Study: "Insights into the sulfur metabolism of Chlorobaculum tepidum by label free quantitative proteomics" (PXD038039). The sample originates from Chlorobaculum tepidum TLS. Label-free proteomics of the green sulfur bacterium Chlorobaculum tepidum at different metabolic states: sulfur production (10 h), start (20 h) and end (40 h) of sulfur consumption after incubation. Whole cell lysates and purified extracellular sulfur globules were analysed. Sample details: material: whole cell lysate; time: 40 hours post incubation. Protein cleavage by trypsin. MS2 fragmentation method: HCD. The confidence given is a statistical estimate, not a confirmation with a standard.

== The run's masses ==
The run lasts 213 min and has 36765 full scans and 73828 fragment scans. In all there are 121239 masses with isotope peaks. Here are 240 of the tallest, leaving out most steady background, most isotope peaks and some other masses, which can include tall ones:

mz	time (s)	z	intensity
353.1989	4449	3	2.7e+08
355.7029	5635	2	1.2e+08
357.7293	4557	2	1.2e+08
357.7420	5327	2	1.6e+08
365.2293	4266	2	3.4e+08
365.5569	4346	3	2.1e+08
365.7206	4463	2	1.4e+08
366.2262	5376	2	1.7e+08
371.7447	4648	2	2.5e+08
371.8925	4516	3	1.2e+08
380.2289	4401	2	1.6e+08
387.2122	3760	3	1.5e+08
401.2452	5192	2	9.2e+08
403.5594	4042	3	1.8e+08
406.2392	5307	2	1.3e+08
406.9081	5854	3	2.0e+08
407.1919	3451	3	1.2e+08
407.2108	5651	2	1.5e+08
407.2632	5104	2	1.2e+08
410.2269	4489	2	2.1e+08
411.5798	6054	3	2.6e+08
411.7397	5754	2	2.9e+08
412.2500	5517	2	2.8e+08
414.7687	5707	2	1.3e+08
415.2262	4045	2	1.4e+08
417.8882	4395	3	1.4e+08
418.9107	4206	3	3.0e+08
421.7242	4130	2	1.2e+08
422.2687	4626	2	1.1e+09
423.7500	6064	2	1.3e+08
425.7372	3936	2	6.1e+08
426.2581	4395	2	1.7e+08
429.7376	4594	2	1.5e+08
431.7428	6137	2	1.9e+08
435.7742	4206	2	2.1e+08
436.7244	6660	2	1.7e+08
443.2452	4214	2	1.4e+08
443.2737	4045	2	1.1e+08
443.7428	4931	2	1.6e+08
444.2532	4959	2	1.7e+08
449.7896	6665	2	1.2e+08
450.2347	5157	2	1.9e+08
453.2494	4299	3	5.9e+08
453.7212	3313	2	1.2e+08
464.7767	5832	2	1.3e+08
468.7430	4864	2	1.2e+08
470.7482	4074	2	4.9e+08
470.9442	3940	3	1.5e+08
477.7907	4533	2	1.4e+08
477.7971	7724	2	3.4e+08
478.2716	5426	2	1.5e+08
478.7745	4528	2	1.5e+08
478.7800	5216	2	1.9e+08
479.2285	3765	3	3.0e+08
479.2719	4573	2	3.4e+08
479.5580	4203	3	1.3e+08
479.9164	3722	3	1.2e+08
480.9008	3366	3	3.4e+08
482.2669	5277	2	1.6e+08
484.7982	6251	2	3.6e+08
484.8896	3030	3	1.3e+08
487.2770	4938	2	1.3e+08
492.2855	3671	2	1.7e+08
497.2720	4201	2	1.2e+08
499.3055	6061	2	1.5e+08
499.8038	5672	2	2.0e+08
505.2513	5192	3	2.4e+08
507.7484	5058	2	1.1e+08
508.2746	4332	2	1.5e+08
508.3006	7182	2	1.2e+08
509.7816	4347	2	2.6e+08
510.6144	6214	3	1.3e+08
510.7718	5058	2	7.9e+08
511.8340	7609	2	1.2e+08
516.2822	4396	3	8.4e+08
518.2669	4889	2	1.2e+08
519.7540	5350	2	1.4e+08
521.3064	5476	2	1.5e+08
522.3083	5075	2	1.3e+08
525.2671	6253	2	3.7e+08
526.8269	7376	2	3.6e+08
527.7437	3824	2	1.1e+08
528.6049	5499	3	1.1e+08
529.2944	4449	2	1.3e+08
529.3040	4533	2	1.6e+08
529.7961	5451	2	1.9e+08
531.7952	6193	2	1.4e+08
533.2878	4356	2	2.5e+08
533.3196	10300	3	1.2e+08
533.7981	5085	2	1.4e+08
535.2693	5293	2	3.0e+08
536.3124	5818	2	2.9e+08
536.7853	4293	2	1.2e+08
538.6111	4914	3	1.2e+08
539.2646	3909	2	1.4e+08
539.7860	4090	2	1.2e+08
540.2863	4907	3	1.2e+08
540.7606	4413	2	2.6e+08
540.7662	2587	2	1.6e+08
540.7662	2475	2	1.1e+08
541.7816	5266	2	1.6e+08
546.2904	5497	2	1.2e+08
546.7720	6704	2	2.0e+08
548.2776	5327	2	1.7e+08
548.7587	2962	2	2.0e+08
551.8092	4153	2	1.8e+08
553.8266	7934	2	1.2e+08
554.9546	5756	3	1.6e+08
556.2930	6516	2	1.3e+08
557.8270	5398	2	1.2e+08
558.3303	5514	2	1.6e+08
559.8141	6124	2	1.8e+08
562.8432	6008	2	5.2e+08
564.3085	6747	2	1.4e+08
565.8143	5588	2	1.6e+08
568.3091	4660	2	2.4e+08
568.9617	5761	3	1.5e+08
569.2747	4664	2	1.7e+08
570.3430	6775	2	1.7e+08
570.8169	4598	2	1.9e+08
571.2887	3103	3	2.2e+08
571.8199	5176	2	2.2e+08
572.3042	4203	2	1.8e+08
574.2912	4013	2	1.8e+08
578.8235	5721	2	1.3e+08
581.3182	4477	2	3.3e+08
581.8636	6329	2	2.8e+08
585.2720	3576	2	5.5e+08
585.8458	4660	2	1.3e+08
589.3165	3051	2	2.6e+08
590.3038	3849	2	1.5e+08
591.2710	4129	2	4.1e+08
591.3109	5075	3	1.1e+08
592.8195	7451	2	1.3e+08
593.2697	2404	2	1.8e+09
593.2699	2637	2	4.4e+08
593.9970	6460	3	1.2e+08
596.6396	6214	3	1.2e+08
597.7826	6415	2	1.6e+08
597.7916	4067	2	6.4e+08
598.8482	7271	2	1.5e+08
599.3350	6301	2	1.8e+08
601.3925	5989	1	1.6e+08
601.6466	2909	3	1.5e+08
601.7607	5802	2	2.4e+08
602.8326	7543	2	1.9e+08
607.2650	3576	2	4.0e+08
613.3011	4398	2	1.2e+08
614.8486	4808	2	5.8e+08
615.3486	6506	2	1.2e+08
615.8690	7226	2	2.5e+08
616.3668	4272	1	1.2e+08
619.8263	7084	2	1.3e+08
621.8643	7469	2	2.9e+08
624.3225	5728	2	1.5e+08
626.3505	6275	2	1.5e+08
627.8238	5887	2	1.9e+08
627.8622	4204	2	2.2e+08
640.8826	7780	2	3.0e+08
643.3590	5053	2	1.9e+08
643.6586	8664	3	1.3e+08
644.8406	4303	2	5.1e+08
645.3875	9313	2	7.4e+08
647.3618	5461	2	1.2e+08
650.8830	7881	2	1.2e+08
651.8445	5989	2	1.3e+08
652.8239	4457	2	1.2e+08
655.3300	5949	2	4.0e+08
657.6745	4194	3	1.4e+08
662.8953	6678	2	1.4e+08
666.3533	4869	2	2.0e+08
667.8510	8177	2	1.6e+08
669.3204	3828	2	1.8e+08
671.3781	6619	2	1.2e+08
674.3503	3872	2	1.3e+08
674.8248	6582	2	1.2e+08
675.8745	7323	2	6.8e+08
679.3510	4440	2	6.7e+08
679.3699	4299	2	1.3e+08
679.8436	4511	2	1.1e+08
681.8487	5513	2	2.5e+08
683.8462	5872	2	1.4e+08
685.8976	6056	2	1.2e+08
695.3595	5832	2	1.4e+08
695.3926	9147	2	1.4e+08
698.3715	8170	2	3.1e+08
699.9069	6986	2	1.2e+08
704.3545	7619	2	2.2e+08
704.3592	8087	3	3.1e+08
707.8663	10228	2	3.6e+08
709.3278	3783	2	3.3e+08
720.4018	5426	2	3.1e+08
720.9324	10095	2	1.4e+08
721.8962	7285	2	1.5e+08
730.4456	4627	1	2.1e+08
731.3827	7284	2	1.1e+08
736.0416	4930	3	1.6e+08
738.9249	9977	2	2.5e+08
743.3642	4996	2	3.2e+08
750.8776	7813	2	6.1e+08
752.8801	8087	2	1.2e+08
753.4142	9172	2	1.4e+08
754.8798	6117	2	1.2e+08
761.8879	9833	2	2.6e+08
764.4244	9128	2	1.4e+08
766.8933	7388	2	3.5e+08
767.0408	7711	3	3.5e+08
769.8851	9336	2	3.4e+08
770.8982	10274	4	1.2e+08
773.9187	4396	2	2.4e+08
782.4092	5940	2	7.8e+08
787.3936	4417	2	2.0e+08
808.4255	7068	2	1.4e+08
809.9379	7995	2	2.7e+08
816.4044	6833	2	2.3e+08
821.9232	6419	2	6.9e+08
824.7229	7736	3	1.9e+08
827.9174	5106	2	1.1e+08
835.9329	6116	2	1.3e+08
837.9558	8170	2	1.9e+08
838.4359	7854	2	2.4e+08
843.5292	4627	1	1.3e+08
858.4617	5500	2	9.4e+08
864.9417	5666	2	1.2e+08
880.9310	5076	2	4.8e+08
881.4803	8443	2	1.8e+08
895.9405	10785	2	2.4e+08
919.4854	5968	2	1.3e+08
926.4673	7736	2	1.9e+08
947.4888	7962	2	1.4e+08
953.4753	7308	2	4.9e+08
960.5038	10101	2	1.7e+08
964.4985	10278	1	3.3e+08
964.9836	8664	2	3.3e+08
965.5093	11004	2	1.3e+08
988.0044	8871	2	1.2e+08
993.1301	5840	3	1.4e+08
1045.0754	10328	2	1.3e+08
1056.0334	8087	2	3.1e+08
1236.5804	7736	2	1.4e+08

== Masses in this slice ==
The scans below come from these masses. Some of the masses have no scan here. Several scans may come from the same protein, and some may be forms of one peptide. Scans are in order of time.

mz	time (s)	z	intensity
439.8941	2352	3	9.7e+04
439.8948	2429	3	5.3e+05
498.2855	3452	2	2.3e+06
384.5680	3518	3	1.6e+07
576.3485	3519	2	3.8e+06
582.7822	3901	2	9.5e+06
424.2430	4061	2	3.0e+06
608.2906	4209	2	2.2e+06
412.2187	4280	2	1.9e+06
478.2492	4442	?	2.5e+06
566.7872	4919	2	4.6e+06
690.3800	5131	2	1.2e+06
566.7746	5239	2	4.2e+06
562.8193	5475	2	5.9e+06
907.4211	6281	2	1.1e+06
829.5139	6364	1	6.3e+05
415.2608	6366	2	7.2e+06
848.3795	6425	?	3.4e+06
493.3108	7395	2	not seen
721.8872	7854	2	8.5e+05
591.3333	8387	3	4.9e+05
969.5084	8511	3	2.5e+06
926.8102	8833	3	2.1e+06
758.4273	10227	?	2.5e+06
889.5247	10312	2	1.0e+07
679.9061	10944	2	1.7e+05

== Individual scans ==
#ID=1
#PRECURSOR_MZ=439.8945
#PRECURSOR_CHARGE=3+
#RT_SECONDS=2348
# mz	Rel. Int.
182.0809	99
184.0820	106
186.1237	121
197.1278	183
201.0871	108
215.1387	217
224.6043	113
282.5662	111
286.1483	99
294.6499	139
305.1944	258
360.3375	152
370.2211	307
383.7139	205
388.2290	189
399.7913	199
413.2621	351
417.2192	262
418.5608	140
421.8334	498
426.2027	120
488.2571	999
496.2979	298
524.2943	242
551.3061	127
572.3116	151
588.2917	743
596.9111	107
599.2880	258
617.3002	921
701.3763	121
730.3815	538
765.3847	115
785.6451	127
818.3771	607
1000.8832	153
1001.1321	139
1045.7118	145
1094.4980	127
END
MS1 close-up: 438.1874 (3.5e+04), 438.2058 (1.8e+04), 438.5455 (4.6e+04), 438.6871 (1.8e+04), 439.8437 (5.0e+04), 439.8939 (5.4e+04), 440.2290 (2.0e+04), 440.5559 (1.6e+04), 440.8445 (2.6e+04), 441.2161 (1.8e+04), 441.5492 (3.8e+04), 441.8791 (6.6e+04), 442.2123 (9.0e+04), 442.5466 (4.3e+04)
Putative peptide: RAAAAM[+15.9949]IEANQR (probable)
Source protein: Lipoprotein, putative (CT0711, Q8KEH8)
Interpreted peaks: 201.09 is internal-EA, 286.15 is y2-NH3+, 294.65 is b6++, 370.22 is b4+, 417.22 is y3+, 418.56 is precursor-CH4SO+++, 488.26 is y4+, 524.29 is b6-CH4SO+, 588.29 is b6+, 599.29 is y5-H2O+, 617.30 is y5+, 701.38 is b7+, 730.38 is y6+

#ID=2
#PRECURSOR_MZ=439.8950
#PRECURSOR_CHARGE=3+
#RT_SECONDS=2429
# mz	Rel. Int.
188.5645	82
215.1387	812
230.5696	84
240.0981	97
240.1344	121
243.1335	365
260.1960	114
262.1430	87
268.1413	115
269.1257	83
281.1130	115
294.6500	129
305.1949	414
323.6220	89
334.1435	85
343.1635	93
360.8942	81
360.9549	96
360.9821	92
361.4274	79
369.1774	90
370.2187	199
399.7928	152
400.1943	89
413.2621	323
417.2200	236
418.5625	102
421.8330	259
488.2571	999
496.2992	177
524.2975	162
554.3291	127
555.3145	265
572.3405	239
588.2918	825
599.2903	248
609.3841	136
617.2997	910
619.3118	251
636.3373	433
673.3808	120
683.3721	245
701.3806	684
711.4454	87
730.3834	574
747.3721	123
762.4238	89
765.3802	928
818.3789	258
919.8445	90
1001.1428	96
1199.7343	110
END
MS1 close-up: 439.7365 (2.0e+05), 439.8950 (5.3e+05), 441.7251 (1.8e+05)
Same precursor as scan 1. The peaks in common include scan 1's b4+, b6+, b6++, b7+, y3+, y4+, y5+ and y6+.
Putative peptide: RAAAAM[+15.9949]IEANQR (probable)
Source protein: Lipoprotein, putative (CT0711, Q8KEH8)
Interpreted peaks: 294.65 is b6++, 370.22 is b4+, 400.19 is y3-NH3+, 417.22 is y3+, 418.56 is precursor-CH4SO+++, 488.26 is y4+, 524.30 is b6-CH4SO+, 588.29 is b6+, 599.29 is y5-H2O+, 617.30 is y5+, 673.38 is a7+, 701.38 is b7+, 730.38 is y6+

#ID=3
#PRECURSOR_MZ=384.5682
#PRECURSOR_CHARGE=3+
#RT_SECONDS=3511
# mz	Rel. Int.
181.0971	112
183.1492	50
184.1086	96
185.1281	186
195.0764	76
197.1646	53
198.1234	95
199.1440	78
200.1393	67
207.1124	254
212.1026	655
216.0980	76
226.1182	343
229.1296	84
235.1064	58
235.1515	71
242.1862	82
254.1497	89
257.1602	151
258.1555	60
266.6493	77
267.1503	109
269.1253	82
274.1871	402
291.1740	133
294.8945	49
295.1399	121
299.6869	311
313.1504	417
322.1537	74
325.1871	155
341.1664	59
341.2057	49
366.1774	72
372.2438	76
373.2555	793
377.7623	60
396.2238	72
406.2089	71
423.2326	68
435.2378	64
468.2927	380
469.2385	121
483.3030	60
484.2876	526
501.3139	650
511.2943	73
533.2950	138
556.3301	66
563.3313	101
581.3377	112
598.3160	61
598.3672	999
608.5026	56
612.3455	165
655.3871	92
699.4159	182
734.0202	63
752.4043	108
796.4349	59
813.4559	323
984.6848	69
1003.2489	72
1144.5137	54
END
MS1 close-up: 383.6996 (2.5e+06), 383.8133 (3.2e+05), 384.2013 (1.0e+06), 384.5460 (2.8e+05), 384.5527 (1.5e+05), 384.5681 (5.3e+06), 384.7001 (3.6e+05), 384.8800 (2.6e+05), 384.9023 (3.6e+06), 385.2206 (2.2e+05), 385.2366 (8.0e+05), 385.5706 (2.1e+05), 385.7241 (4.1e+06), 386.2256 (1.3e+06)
Putative peptide: LKPNTPQVVR (secure)
Source protein: Lipoprotein, putative (CT0711, Q8KEH8)
Interpreted peaks: 184.11 is internal-PN-CO, 198.12 is internal-PQ-CO, 199.14 is internal-VV, 212.10 is internal-PN, 216.10 is internal-NT, 226.12 is internal-PQ, 242.19 is b2+, 257.16 is y2-NH3+, 274.19 is y2+, 291.17 is y5-NH3++, 295.14 is internal-PNT-H2O, 299.69 is y5++, 313.15 is internal-PNT, 325.19 is internal-PQV, 341.21 is y6-H2O++, 373.26 is y3+, 483.30 is y4-H2O+, 484.29 is y4-NH3+, 501.31 is y4+, 511.29 is y9-NH3++, 581.34 is y5-NH3+, 598.37 is y5+, 699.42 is y6+, 796.43 is y7-NH3+, 813.46 is y7+

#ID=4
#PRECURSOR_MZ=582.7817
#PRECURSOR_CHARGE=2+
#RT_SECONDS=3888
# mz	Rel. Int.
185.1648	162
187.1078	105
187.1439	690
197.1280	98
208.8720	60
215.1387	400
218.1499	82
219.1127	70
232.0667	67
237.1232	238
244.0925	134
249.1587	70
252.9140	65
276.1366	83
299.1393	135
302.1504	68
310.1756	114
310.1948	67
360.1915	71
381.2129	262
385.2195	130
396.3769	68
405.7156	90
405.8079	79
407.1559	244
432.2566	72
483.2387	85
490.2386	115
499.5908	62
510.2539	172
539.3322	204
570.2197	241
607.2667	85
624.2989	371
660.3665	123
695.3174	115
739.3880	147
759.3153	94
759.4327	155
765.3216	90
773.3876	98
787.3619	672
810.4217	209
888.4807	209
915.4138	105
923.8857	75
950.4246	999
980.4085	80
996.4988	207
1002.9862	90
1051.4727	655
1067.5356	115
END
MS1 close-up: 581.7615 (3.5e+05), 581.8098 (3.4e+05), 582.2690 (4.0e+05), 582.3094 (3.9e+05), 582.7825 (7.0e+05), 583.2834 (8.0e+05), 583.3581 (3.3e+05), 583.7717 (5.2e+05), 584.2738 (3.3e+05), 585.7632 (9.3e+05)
Putative peptide: ITYYNEYAK (secure)
Source protein: Lipoprotein, putative (CT0711, Q8KEH8)
Interpreted peaks: 187.14 is a2+, 197.13 is b2-H2O+, 215.14 is b2+, 218.15 is y2+, 244.09 is internal-NE, 360.19 is b3-H2O+, 381.21 is y3+, 407.16 is internal-YNE, 510.25 is y4+, 570.22 is internal-YYNE, 607.27 is y5-NH3+, 624.30 is y5+, 787.36 is y6+, 950.42 is y7+, 1051.47 is y8+

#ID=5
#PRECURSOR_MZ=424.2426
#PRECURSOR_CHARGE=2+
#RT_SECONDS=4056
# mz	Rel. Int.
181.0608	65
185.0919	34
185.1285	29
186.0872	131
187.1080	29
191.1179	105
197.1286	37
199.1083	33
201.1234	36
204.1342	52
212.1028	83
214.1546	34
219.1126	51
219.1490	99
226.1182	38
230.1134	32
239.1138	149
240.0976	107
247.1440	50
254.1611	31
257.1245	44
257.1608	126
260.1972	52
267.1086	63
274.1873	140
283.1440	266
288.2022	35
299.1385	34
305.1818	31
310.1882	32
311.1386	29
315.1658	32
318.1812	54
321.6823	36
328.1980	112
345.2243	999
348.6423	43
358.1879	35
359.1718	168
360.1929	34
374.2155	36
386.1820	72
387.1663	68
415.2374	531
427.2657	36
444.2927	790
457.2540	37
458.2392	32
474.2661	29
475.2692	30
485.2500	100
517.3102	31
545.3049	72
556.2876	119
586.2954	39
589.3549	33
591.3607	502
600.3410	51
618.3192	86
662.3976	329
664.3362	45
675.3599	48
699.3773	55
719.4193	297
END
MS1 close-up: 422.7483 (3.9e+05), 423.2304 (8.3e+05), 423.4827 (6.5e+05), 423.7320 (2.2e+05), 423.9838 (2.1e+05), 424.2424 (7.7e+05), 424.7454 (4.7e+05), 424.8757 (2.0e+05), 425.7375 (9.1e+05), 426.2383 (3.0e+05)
Putative peptide: QGAFVAVR (secure)
Source protein: Hydrogenase/sulfur reductase, gamma subunit (hydG-1, Q8KB97)
Interpreted peaks: 186.09 is b2+, 191.12 is internal-AF-CO, 219.11 is internal-AF, 219.15 is internal-FV-CO, 239.11 is b3-H2O+, 240.10 is b3-NH3+, 247.14 is internal-FV, 257.12 is b3+, 257.16 is y2-NH3+, 274.19 is y2+, 318.18 is internal-AFV, 328.20 is y3-NH3+, 345.22 is y3+, 386.18 is b4-H2O+, 387.17 is b4-NH3+, 415.24 is precursor-H2O++, 427.27 is y4-NH3+, 444.29 is y4+, 485.25 is b5-H2O+, 556.29 is b6-H2O+, 591.36 is y5+, 662.40 is y6+, 719.42 is y7+

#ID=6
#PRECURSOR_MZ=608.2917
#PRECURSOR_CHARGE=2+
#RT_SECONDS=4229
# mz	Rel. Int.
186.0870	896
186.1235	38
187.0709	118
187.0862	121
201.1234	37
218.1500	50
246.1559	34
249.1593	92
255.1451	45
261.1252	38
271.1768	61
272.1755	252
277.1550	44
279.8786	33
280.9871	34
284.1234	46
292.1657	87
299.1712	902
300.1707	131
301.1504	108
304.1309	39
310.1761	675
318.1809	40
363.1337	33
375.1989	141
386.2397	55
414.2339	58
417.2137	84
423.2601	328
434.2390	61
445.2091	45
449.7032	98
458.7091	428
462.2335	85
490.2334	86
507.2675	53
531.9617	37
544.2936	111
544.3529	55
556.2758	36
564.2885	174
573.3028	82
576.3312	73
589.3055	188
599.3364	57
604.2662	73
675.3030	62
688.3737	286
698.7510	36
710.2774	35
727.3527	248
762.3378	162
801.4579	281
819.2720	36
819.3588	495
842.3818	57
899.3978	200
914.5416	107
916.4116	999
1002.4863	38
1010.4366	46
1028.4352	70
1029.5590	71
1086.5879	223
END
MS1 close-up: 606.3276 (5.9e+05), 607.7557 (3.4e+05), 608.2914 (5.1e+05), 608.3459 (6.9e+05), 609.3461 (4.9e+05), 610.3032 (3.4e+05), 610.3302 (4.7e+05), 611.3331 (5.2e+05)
Putative peptide: LWPGSANDAER (secure)
Source protein: Lipoprotein, putative (CT0711, Q8KEH8)
Interpreted peaks: 272.18 is a2+, 300.17 is b2+, 375.20 is y3+, 449.70 is y9-H2O++, 458.71 is y9++, 604.27 is y5+, 675.30 is y6+, 762.34 is y7+, 819.36 is y8+, 916.41 is y9+
Likely interfering peptide: KGDLLVVNNSR, 2+, precursor 607.85. Ions: 186.12 is b2+, 301.15 is b3+, 414.23 is b4+, 490.23 is y4+, 589.31 is y5+, 688.37 is y6+, 801.46 is y7+, 914.54 is y8+, 1086.59 is y10+

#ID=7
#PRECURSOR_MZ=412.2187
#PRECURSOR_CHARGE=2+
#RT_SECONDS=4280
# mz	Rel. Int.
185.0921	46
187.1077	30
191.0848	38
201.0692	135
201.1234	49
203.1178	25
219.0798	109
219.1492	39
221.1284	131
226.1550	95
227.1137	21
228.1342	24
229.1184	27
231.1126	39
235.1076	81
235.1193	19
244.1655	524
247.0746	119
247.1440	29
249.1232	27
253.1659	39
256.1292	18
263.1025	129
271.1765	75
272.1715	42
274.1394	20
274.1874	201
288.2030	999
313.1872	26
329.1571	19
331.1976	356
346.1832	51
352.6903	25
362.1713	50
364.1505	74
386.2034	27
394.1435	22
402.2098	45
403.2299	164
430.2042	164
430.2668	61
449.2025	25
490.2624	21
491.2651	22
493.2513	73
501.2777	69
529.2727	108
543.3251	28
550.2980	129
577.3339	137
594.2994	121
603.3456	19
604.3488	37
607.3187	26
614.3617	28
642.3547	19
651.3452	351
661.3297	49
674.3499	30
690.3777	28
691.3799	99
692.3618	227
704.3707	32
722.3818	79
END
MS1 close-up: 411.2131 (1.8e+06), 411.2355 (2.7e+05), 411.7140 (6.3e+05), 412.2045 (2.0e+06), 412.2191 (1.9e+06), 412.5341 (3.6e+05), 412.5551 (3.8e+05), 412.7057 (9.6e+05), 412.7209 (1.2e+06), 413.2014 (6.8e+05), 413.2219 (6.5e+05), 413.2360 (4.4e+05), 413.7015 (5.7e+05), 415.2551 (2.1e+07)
Putative peptide: TATFDIR (secure)
Source protein: Lipoprotein, putative (CT0711, Q8KEH8)
Interpreted peaks: 256.13 is b3-H2O+, 271.18 is y2-NH3+, 274.14 is b3+, 288.20 is y2+, 352.69 is y6-H2O++, 364.15 is internal-TFD, 386.20 is y3-NH3+, 403.23 is y3+, 550.30 is y4+, 651.35 is y5+, 704.37 is y6-H2O+, 722.38 is y6+
Likely interfering peptide: MDFVSPK, 2+, precursor 412.20. Ions: 244.17 is y2+, 247.07 is b2+, 331.20 is y3+, 394.14 is b3+, 430.27 is y4+, 577.33 is y5+, 692.36 is y6+

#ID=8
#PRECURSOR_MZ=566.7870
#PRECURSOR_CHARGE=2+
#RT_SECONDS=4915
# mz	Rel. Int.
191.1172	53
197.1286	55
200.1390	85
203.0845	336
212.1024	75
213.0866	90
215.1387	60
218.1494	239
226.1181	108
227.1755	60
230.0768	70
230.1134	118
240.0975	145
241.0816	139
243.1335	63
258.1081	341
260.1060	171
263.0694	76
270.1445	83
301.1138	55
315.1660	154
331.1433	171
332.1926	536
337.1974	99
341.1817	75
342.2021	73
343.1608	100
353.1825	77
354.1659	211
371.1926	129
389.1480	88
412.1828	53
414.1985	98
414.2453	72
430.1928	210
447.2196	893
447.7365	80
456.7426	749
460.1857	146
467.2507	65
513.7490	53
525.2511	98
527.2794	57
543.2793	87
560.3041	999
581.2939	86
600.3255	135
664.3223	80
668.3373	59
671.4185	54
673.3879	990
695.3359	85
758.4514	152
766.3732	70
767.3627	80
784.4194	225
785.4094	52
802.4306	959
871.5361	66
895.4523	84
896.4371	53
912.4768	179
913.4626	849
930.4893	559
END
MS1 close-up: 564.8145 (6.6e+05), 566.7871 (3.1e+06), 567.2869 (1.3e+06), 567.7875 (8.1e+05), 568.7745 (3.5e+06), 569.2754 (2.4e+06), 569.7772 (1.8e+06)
Putative peptide: AMQELLDNAK (secure)
Source protein: Lipoprotein, putative (CT0711, Q8KEH8)
Interpreted peaks: 200.14 is y2-H2O+, 203.08 is b2+, 215.14 is internal-EL-CO, 218.15 is y2+, 227.18 is internal-LL, 230.08 is internal-DN, 230.11 is internal-QE-CO, 240.10 is internal-QE-H2O, 243.13 is internal-EL, 258.11 is internal-QE, 260.11 is internal-MQ, 301.11 is internal-DNA, 315.17 is y3-NH3+, 331.14 is b3+, 332.19 is y3+, 337.20 is y6++, 342.20 is internal-LLD, 343.16 is internal-LDN, 353.18 is internal-QEL-H2O, 371.19 is internal-QEL, 389.15 is internal-MQE, 414.20 is internal-LDNA, 430.19 is y4-NH3+, 447.22 is y4+, 456.74 is y8-H2O++, 460.19 is b4+, 543.28 is y5-NH3+, 560.30 is y5+, 668.34 is b6-H2O+, 673.39 is y6+, 784.42 is y7-H2O+, 785.41 is y7-NH3+, 802.43 is y7+, 912.48 is y8-H2O+, 913.46 is y8-NH3+, 930.49 is y8+

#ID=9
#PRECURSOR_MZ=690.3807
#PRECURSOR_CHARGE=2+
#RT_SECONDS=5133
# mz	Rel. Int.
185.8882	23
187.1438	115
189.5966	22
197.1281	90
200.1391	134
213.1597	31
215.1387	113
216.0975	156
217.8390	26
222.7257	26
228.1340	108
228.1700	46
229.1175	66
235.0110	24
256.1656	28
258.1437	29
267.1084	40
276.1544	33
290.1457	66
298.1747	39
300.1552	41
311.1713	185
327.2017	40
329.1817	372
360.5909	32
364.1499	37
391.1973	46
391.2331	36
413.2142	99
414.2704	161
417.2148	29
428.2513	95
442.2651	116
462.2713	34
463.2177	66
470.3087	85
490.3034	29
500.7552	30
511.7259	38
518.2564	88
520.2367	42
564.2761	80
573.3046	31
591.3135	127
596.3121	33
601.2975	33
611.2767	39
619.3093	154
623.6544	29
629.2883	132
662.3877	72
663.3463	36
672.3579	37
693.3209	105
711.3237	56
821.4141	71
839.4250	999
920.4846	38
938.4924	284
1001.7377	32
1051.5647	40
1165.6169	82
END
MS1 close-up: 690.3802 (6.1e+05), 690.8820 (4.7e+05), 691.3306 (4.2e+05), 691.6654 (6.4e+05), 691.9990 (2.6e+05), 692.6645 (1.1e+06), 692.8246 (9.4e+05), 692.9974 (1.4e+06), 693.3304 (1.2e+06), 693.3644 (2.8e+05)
Putative peptide: ITNIVPLSEHEK (secure)
Source protein: Hydrogenase/sulfur reductase, gamma subunit (hydG-1, Q8KB97)
Interpreted peaks: 187.14 is a2+, 197.13 is b2-H2O+, 200.14 is internal-NI-CO, 213.16 is internal-IV, 215.14 is b2+, 216.10 is internal-TN, 228.13 is internal-NI, 258.14 is y2-H2O+, 267.11 is internal-EH, 276.15 is y2+, 298.17 is internal-PLS, 311.17 is b3-H2O+, 327.20 is internal-NIV, 329.18 is b3+, 413.21 is y3+, 414.27 is a4+, 428.25 is internal-TNIV, 442.27 is b4+, 564.28 is internal-PLSEH, 611.28 is y5-H2O+, 629.29 is y5+, 693.32 is internal-PLSEHE, 821.41 is y7-H2O+, 839.43 is y7+, 920.48 is y8-H2O+, 938.49 is y8+, 1165.62 is y10+

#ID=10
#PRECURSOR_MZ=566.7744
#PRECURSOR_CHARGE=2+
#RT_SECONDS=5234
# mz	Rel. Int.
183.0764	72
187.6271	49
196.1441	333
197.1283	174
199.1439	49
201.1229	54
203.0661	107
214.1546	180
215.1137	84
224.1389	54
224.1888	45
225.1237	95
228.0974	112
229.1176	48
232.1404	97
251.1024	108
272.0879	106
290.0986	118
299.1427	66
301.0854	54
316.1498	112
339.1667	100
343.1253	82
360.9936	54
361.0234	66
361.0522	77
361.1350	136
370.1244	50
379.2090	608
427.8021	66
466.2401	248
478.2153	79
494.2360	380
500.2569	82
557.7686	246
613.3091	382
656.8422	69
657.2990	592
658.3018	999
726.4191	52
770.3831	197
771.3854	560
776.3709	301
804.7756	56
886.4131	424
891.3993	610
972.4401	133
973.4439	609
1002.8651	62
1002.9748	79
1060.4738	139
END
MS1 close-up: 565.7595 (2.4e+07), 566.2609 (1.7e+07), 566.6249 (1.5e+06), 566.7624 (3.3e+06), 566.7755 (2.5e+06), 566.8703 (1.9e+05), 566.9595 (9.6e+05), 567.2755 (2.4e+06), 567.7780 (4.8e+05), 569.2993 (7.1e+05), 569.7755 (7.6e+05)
Putative peptide: QIDYFYQR (secure)
Source protein: Lipoprotein, putative (CT0711, Q8KEH8)
Interpreted peaks: 214.15 is a2+, 224.14 is b2-H2O+, 225.12 is b2-NH3+, 339.17 is b3-H2O+, 466.24 is y3+, 494.24 is y7-NH3++, 557.77 is precursor-H2O++, 613.31 is y4+, 776.37 is y5+, 891.40 is y6+
Likely interfering peptide: ASSDLYDFGR, 2+, precursor 565.76. Ions: 232.14 is y2+, 361.14 is b4+, 379.21 is y3+, 657.30 is y5+, 770.38 is y6+, 972.44 is y8+

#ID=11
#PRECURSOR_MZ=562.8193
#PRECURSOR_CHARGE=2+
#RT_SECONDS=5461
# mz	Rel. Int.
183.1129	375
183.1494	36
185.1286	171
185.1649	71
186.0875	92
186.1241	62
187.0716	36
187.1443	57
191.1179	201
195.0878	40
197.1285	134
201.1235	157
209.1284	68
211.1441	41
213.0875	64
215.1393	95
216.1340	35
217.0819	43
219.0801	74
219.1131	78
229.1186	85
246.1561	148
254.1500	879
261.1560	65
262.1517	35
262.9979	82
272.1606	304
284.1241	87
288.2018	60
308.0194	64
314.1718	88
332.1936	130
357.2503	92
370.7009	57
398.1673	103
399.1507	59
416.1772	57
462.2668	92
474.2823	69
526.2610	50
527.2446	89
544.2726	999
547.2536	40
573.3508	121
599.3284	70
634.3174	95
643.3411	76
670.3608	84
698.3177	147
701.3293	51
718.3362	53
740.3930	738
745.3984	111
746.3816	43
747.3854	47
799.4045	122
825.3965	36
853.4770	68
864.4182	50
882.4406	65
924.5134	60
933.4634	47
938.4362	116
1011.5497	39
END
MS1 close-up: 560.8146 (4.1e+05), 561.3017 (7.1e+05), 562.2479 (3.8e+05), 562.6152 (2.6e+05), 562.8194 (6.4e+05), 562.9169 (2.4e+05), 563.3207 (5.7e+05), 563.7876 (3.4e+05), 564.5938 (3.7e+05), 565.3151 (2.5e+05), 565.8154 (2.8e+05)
Putative peptide: LSALPVPDANK (secure)
Source protein: Lipoprotein, putative (CT0711, Q8KEH8)
Interpreted peaks: 183.11 is b2-H2O+, 183.15 is internal-LP-CO, 185.13 is internal-AL, 186.09 is internal-AN, 187.07 is internal-DA, 197.13 is internal-PV, 201.12 is b2+, 211.14 is internal-LP, 213.09 is internal-PD, 254.15 is b3-H2O+, 261.16 is y2+, 272.16 is b3+, 284.12 is internal-PDA, 332.19 is y3+, 370.70 is y7++, 398.17 is internal-PDAN, 526.26 is y5-H2O+, 527.24 is y5-NH3+, 544.27 is y5+, 643.34 is y6+, 740.39 is y7+, 853.48 is y8+, 924.51 is y9+, 1011.55 is y10+
Likely interfering peptide: IDMSEYM[+15.9949]EAHTVSR, 3+, precursor 562.25. Ions: 229.12 is b2+, 262.15 is y2+, 462.27 is y4+, 599.33 is y5+, 670.36 is y6+, 799.40 is y7+

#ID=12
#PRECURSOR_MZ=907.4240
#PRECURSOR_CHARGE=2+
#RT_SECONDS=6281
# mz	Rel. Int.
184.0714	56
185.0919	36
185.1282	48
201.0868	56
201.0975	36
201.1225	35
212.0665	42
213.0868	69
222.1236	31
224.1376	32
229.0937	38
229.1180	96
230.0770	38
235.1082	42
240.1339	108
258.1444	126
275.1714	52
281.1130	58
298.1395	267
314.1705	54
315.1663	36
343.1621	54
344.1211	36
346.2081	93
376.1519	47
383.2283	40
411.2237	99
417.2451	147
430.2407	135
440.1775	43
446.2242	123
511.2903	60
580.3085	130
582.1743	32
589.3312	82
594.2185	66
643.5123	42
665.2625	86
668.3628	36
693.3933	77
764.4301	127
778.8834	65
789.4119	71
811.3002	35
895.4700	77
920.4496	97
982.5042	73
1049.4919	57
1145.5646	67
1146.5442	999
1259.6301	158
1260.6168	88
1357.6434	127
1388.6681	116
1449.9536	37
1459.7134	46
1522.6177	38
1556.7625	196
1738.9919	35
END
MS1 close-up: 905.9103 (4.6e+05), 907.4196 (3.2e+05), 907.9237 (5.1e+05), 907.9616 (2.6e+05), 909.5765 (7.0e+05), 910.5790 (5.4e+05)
Putative peptide: LDNNPDYSMALYAAQK (secure)
Source protein: Lipoprotein, putative (CT0711, Q8KEH8)
Interpreted peaks: 201.12 is a2+, 229.12 is b2+, 258.14 is y2-NH3+, 275.17 is y2+, 315.17 is a3+, 343.16 is b3+, 344.12 is internal-DNN, 346.21 is y3+, 376.15 is internal-PDY, 417.25 is y4+, 440.18 is b4-NH3+, 580.31 is y5+, 594.22 is internal-PDYSM, 665.26 is internal-PDYSMA, 693.39 is y6+, 764.43 is y7+, 895.47 is y8+, 982.50 is y9+, 1145.56 is y10+, 1357.64 is y12+

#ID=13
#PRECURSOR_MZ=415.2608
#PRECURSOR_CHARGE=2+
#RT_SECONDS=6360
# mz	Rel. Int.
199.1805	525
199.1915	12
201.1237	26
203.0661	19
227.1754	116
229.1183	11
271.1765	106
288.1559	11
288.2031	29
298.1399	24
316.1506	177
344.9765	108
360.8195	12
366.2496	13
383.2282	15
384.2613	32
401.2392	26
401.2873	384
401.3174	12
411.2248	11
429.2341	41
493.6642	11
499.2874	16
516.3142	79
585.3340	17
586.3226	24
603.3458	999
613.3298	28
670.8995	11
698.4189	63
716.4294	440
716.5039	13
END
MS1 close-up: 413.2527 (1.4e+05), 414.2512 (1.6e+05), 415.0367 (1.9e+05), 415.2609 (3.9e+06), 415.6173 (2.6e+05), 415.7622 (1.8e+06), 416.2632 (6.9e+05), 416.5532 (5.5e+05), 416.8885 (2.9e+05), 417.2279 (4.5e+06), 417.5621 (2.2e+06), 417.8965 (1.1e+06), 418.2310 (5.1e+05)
Putative peptide: ILSDLIR (secure)
Source protein: Lipoprotein, putative (CT0711, Q8KEH8)
Interpreted peaks: 199.18 is a2+, 201.12 is internal-LS, 203.07 is internal-SD, 227.18 is b2+, 229.12 is internal-DL, 271.18 is y2-NH3+, 288.20 is y2+, 298.14 is internal-LSD-H2O, 316.15 is internal-LSD, 384.26 is y3-NH3+, 401.24 is a4+, 401.29 is y3+, 411.22 is b4-H2O+, 429.23 is b4+, 499.29 is y4-NH3+, 516.31 is y4+, 585.33 is y5-H2O+, 586.32 is y5-NH3+, 603.35 is y5+, 698.42 is y6-H2O+, 716.43 is y6+

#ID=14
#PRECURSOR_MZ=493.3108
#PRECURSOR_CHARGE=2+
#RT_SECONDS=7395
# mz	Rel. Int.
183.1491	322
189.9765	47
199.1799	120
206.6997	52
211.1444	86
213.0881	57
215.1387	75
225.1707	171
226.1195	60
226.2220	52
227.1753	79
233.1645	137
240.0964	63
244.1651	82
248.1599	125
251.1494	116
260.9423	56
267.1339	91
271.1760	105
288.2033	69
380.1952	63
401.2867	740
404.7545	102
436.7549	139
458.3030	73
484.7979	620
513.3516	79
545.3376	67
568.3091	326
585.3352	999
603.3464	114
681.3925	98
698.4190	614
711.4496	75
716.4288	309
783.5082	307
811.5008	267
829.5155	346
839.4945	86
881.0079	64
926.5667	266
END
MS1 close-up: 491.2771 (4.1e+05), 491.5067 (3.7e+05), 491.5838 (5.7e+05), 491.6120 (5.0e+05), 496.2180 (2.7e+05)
Against scan 13, the neutral mass is about 156.10 Da heavier. Recurring here: that scan's y2+, y3+, y5+ and y6+. Moved by the same mass: that scan's b4+ to 585.34 (b5+ here).
Putative peptide: RILSDLIR (secure)
Source protein: Lipoprotein, putative (CT0711, Q8KEH8)
Interpreted peaks: 199.18 is internal-IL-CO, 227.18 is internal-IL, 271.18 is y2-NH3+, 288.20 is y2+, 401.29 is y3+, 484.80 is precursor-NH3++, 568.31 is b5-NH3+, 585.34 is b5+, 603.35 is y5+, 681.39 is b6-NH3+, 698.42 is b6+, 716.43 is y6+, 783.51 is a7+, 811.50 is b7+, 829.52 is y7+

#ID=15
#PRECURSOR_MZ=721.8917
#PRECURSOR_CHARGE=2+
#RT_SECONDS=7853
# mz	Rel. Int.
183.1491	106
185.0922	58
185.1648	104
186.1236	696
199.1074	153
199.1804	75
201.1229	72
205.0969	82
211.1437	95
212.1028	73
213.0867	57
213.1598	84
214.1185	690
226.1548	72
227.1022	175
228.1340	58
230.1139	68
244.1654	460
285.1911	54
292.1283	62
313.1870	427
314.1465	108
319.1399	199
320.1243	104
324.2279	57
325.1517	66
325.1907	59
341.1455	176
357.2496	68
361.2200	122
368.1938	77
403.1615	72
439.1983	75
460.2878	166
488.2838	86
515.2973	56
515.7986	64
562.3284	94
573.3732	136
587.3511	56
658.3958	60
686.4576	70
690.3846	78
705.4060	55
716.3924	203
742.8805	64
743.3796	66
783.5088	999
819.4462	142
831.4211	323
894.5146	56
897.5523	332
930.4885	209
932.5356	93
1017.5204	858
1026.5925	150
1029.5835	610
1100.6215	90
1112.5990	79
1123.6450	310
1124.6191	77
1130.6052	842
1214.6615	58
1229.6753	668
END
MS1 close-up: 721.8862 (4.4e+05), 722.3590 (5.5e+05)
Putative peptide: NVVLSVDEVEALR (probable)
Source protein: UPF0251 protein CT0950 (CT0950, Q8KDU4)
Interpreted peaks: 185.16 is internal-VL-CO, 186.12 is a2+, 201.12 is internal-LS, 213.16 is internal-VL, 214.12 is b2+, 285.19 is a3+, 313.19 is b3+, 488.28 is y4+, 587.35 is y5+, 716.39 is y6+, 831.42 is y7+, 930.49 is y8+, 1017.52 is y9+, 1112.60 is y10-H2O+, 1130.61 is y10+, 1229.68 is y11+

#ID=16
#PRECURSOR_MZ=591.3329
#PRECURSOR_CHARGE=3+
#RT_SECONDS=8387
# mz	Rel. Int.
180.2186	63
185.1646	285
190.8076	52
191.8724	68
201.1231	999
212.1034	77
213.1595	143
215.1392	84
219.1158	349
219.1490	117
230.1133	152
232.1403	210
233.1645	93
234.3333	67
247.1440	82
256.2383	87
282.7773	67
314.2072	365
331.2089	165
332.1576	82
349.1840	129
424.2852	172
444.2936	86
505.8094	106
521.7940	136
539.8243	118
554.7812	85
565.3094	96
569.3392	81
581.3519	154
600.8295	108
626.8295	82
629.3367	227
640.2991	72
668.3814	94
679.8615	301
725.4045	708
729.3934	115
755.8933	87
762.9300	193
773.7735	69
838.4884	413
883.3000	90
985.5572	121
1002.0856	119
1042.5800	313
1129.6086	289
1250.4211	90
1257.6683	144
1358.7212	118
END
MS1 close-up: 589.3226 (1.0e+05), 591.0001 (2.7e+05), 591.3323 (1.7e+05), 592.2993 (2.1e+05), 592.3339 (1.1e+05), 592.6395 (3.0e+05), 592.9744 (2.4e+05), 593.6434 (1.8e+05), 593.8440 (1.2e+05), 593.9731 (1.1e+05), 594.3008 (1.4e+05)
Putative peptide: TVLVTGASGFIGSHLVGR as its M+1 isotope (secure)
Source protein: NAD(P)-dependent cholesterol dehydrogenase, putative (CT0576, Q8KEV6)
Interpreted peaks: 185.16 is internal-VL-CO, 201.12 is b2+, 212.10 is internal-TGA-H2O, 213.16 is internal-VL, 230.11 is internal-TGA, 232.14 is y2+, 314.21 is b3+, 331.21 is y3+, 444.29 is y4+, 521.79 is y10++, 565.31 is y11++, 581.35 is y5+, 600.83 is y12++, 629.34 is y13++, 668.38 is y6+, 679.86 is y14++, 725.40 is y7+, 729.39 is y15++, 838.49 is y8+, 985.56 is y9+, 1042.58 is y10+, 1129.61 is y11+, 1257.67 is y13+, 1358.72 is y14+

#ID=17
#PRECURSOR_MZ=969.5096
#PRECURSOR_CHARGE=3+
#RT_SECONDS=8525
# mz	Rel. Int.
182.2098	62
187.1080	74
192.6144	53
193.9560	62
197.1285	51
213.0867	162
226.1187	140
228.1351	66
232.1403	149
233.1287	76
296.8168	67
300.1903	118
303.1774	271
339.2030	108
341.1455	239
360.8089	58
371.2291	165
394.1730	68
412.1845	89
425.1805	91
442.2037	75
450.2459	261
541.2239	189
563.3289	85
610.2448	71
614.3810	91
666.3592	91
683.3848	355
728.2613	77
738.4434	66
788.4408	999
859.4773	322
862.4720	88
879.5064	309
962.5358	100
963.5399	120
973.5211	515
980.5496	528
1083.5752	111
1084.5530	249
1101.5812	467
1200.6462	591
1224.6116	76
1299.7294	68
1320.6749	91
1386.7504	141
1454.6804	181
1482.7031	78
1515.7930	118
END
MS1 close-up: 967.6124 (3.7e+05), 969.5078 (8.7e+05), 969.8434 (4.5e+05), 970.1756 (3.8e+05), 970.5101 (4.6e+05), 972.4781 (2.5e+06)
Putative peptide: KLAGNQAPVTPDQAESVVQNAPQLFAGR (secure)
Source protein: Lipoprotein, putative (CT0711, Q8KEH8)
Interpreted peaks: 187.11 is internal-SV, 197.13 is internal-PV, 213.09 is internal-PD, 226.12 is internal-PQ, 228.14 is internal-VQ, 232.14 is y2+, 303.18 is y3+, 339.20 is internal-PQL, 341.15 is internal-PDQ, 412.18 is internal-PDQA, 450.25 is y4+, 541.22 is internal-PDQAE, 563.33 is y5+, 666.36 is b7-NH3+, 683.38 is b7+, 788.44 is y7+, 859.48 is y8+, 862.47 is b9-NH3+, 879.51 is b9+, 962.54 is b10-H2O+, 963.54 is b10-H2O+ 13C, 973.52 is y9+, 980.55 is b10+, 1084.55 is y10-NH3+, 1101.58 is y10+, 1200.65 is y11+, 1386.75 is y13+, 1515.79 is y14+

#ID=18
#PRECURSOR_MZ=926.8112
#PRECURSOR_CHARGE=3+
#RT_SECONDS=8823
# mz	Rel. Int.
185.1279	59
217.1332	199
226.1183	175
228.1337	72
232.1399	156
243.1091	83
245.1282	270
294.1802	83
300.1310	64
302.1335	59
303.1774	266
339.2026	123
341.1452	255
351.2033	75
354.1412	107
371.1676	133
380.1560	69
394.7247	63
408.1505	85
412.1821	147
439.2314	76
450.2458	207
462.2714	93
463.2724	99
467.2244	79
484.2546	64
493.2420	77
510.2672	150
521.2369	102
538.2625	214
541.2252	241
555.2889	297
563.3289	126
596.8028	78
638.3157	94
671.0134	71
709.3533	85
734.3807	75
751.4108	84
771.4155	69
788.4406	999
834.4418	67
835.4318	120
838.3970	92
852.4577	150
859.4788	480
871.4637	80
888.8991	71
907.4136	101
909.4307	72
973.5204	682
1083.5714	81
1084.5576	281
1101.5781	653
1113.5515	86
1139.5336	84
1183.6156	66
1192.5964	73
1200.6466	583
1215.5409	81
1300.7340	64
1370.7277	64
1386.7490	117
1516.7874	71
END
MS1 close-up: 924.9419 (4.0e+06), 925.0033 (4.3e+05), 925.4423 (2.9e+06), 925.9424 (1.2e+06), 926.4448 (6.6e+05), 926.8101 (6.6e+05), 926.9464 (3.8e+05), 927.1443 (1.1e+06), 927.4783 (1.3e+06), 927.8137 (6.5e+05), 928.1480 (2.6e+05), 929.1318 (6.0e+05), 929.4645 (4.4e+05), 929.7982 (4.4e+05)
Against scan 17, the neutral mass is about 128.10 Da lighter. Recurring here: scan 17's y4+, y5+, y7+, y8+, y9+, y10+, y11+ and y13+. Moved by the same mass: that scan's b7+ to 555.29 (b6+ here), b9+ to 751.41 (b8+ here), b10+ to 852.46 (b9+ here).
Putative peptide: LAGNQAPVTPDQAESVVQNAPQLFAGR (secure)
Source protein: Lipoprotein, putative (CT0711, Q8KEH8)
Interpreted peaks: 185.13 is b2+, 226.12 is internal-PQ, 228.13 is internal-VQ, 232.14 is y2+, 243.11 is internal-NQ, 300.13 is internal-GNQ, 303.18 is y3+, 339.20 is internal-PQL, 341.15 is internal-PDQ, 371.17 is internal-AGNQ, 394.72 is y7++, 412.18 is internal-PDQA, 450.25 is y4+, 467.22 is b5-NH3+, 484.25 is b5+, 538.26 is b6-NH3+, 541.23 is internal-PDQAE, 555.29 is b6+, 563.33 is y5+, 638.32 is internal-PVTPDQ, 734.38 is b8-NH3+, 751.41 is b8+, 771.42 is y7-NH3+, 788.44 is y7+, 834.44 is b9-H2O+, 835.43 is b9-NH3+, 852.46 is b9+, 859.48 is y8+, 973.52 is y9+, 1084.56 is y10-NH3+, 1101.58 is y10+, 1183.62 is y11-NH3+, 1192.60 is b12+, 1200.65 is y11+, 1386.75 is y13+

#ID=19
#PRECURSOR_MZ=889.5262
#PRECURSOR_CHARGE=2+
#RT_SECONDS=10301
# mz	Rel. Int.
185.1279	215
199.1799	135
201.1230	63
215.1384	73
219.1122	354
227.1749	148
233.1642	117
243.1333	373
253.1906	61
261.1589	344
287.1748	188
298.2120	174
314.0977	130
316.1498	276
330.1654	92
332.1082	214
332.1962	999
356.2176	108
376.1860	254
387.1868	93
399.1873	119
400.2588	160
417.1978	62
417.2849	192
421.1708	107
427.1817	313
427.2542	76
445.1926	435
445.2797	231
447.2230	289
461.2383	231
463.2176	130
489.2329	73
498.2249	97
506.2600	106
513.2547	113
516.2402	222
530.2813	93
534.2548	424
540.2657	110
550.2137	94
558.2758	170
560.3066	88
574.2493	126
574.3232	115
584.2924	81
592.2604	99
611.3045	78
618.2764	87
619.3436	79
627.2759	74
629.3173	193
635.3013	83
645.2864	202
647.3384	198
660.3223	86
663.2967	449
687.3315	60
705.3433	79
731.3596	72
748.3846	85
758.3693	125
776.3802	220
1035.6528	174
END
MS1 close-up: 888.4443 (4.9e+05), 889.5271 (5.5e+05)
Putative peptide: ALTSEQLPAPILAVLNK (uncertain)
Source protein: Lipoprotein, putative (CT0711, Q8KEH8), if the peptide is right
Interpreted peaks: 185.13 is b2+, 261.16 is y2+, 1035.65 is y10+

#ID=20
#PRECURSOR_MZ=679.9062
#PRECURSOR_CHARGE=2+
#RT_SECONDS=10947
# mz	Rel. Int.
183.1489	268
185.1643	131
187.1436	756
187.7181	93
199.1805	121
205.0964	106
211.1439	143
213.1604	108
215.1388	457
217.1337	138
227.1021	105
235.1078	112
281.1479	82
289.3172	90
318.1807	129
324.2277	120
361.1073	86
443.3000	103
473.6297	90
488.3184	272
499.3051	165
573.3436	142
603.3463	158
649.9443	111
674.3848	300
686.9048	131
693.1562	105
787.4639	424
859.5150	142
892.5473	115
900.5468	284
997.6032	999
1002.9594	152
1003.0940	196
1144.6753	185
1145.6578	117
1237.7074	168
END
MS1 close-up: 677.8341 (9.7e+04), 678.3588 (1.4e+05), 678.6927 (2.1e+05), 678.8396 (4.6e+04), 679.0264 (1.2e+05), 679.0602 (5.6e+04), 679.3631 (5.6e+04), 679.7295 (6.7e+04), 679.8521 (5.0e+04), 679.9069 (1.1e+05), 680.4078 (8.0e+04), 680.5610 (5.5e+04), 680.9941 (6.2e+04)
Putative peptide: TLFPLLADSILR (secure)
Source protein: NAD(P)-dependent cholesterol dehydrogenase, putative (CT0576, Q8KEV6)
Interpreted peaks: 183.15 is internal-PL-CO, 187.14 is a2+, 211.14 is internal-PL, 215.14 is b2+, 324.23 is internal-PLL, 488.32 is y4+, 499.31 is y9++, 603.35 is y5+, 674.38 is y6+, 787.46 is y7+, 900.55 is y8+, 997.60 is y9+, 1144.68 is y10+

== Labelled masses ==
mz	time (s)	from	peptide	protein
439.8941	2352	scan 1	RAAAAM[+15.9949]IEANQR	Lipoprotein, putative (Q8KEH8)
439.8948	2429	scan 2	RAAAAM[+15.9949]IEANQR	Lipoprotein, putative (Q8KEH8)
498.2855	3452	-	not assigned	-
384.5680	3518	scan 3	LKPNTPQVVR	Lipoprotein, putative (Q8KEH8)
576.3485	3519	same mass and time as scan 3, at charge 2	LKPNTPQVVR	Lipoprotein, putative (Q8KEH8)
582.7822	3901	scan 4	ITYYNEYAK	Lipoprotein, putative (Q8KEH8)
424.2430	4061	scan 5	QGAFVAVR	hydG-1
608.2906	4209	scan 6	LWPGSANDAER	Lipoprotein, putative (Q8KEH8)
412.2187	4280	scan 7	TATFDIR	Lipoprotein, putative (Q8KEH8)
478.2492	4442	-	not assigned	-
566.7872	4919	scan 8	AMQELLDNAK	Lipoprotein, putative (Q8KEH8)
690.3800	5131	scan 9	ITNIVPLSEHEK	hydG-1
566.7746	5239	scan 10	QIDYFYQR	Lipoprotein, putative (Q8KEH8)
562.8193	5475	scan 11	LSALPVPDANK	Lipoprotein, putative (Q8KEH8)
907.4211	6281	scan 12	LDNNPDYSMALYAAQK	Lipoprotein, putative (Q8KEH8)
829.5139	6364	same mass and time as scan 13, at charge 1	ILSDLIR	Lipoprotein, putative (Q8KEH8)
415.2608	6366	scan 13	ILSDLIR	Lipoprotein, putative (Q8KEH8)
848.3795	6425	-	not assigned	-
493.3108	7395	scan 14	RILSDLIR	Lipoprotein, putative (Q8KEH8)
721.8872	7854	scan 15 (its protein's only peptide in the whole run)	NVVLSVDEVEALR	CT0950 (rests on one peptide)
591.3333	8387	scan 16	TVLVTGASGFIGSHLVGR as its M+1 isotope	NAD(P)-dependent cholesterol dehydrogenase, putative (Q8KEV6)
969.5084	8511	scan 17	KLAGNQAPVTPDQAESVVQNAPQLFAGR	Lipoprotein, putative (Q8KEH8)
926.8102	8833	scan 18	LAGNQAPVTPDQAESVVQNAPQLFAGR	Lipoprotein, putative (Q8KEH8)
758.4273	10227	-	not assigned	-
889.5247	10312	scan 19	ALTSEQLPAPILAVLNK (uncertain)	Lipoprotein, putative (Q8KEH8), if the peptide is right
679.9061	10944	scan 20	TLFPLLADSILR	NAD(P)-dependent cholesterol dehydrogenase, putative (Q8KEV6)

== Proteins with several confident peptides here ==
- Scans 1, 2, 3, 4, 6, 7, 8, 10, 11, 12, 13, 14, 17 and 18: 13 peptides of Lipoprotein, putative (CT0711, Q8KEH8). These scans cover residues 44-51, 68-75, 88-103, 113-140, 208-217, 243-254, 261-279, 287-297 and 339-356 of its 450 residues. Scan 19 may belong here too.
- Scans 5 and 9: 2 peptides of Hydrogenase/sulfur reductase, gamma subunit (hydG-1, Q8KB97). These scans cover residues 11-22 and 88-95 of its 274 residues.
- Scans 16 and 20: 2 peptides of NAD(P)-dependent cholesterol dehydrogenase, putative (CT0576, Q8KEV6). These scans cover residues 4-21 and 176-187 of its 335 residues.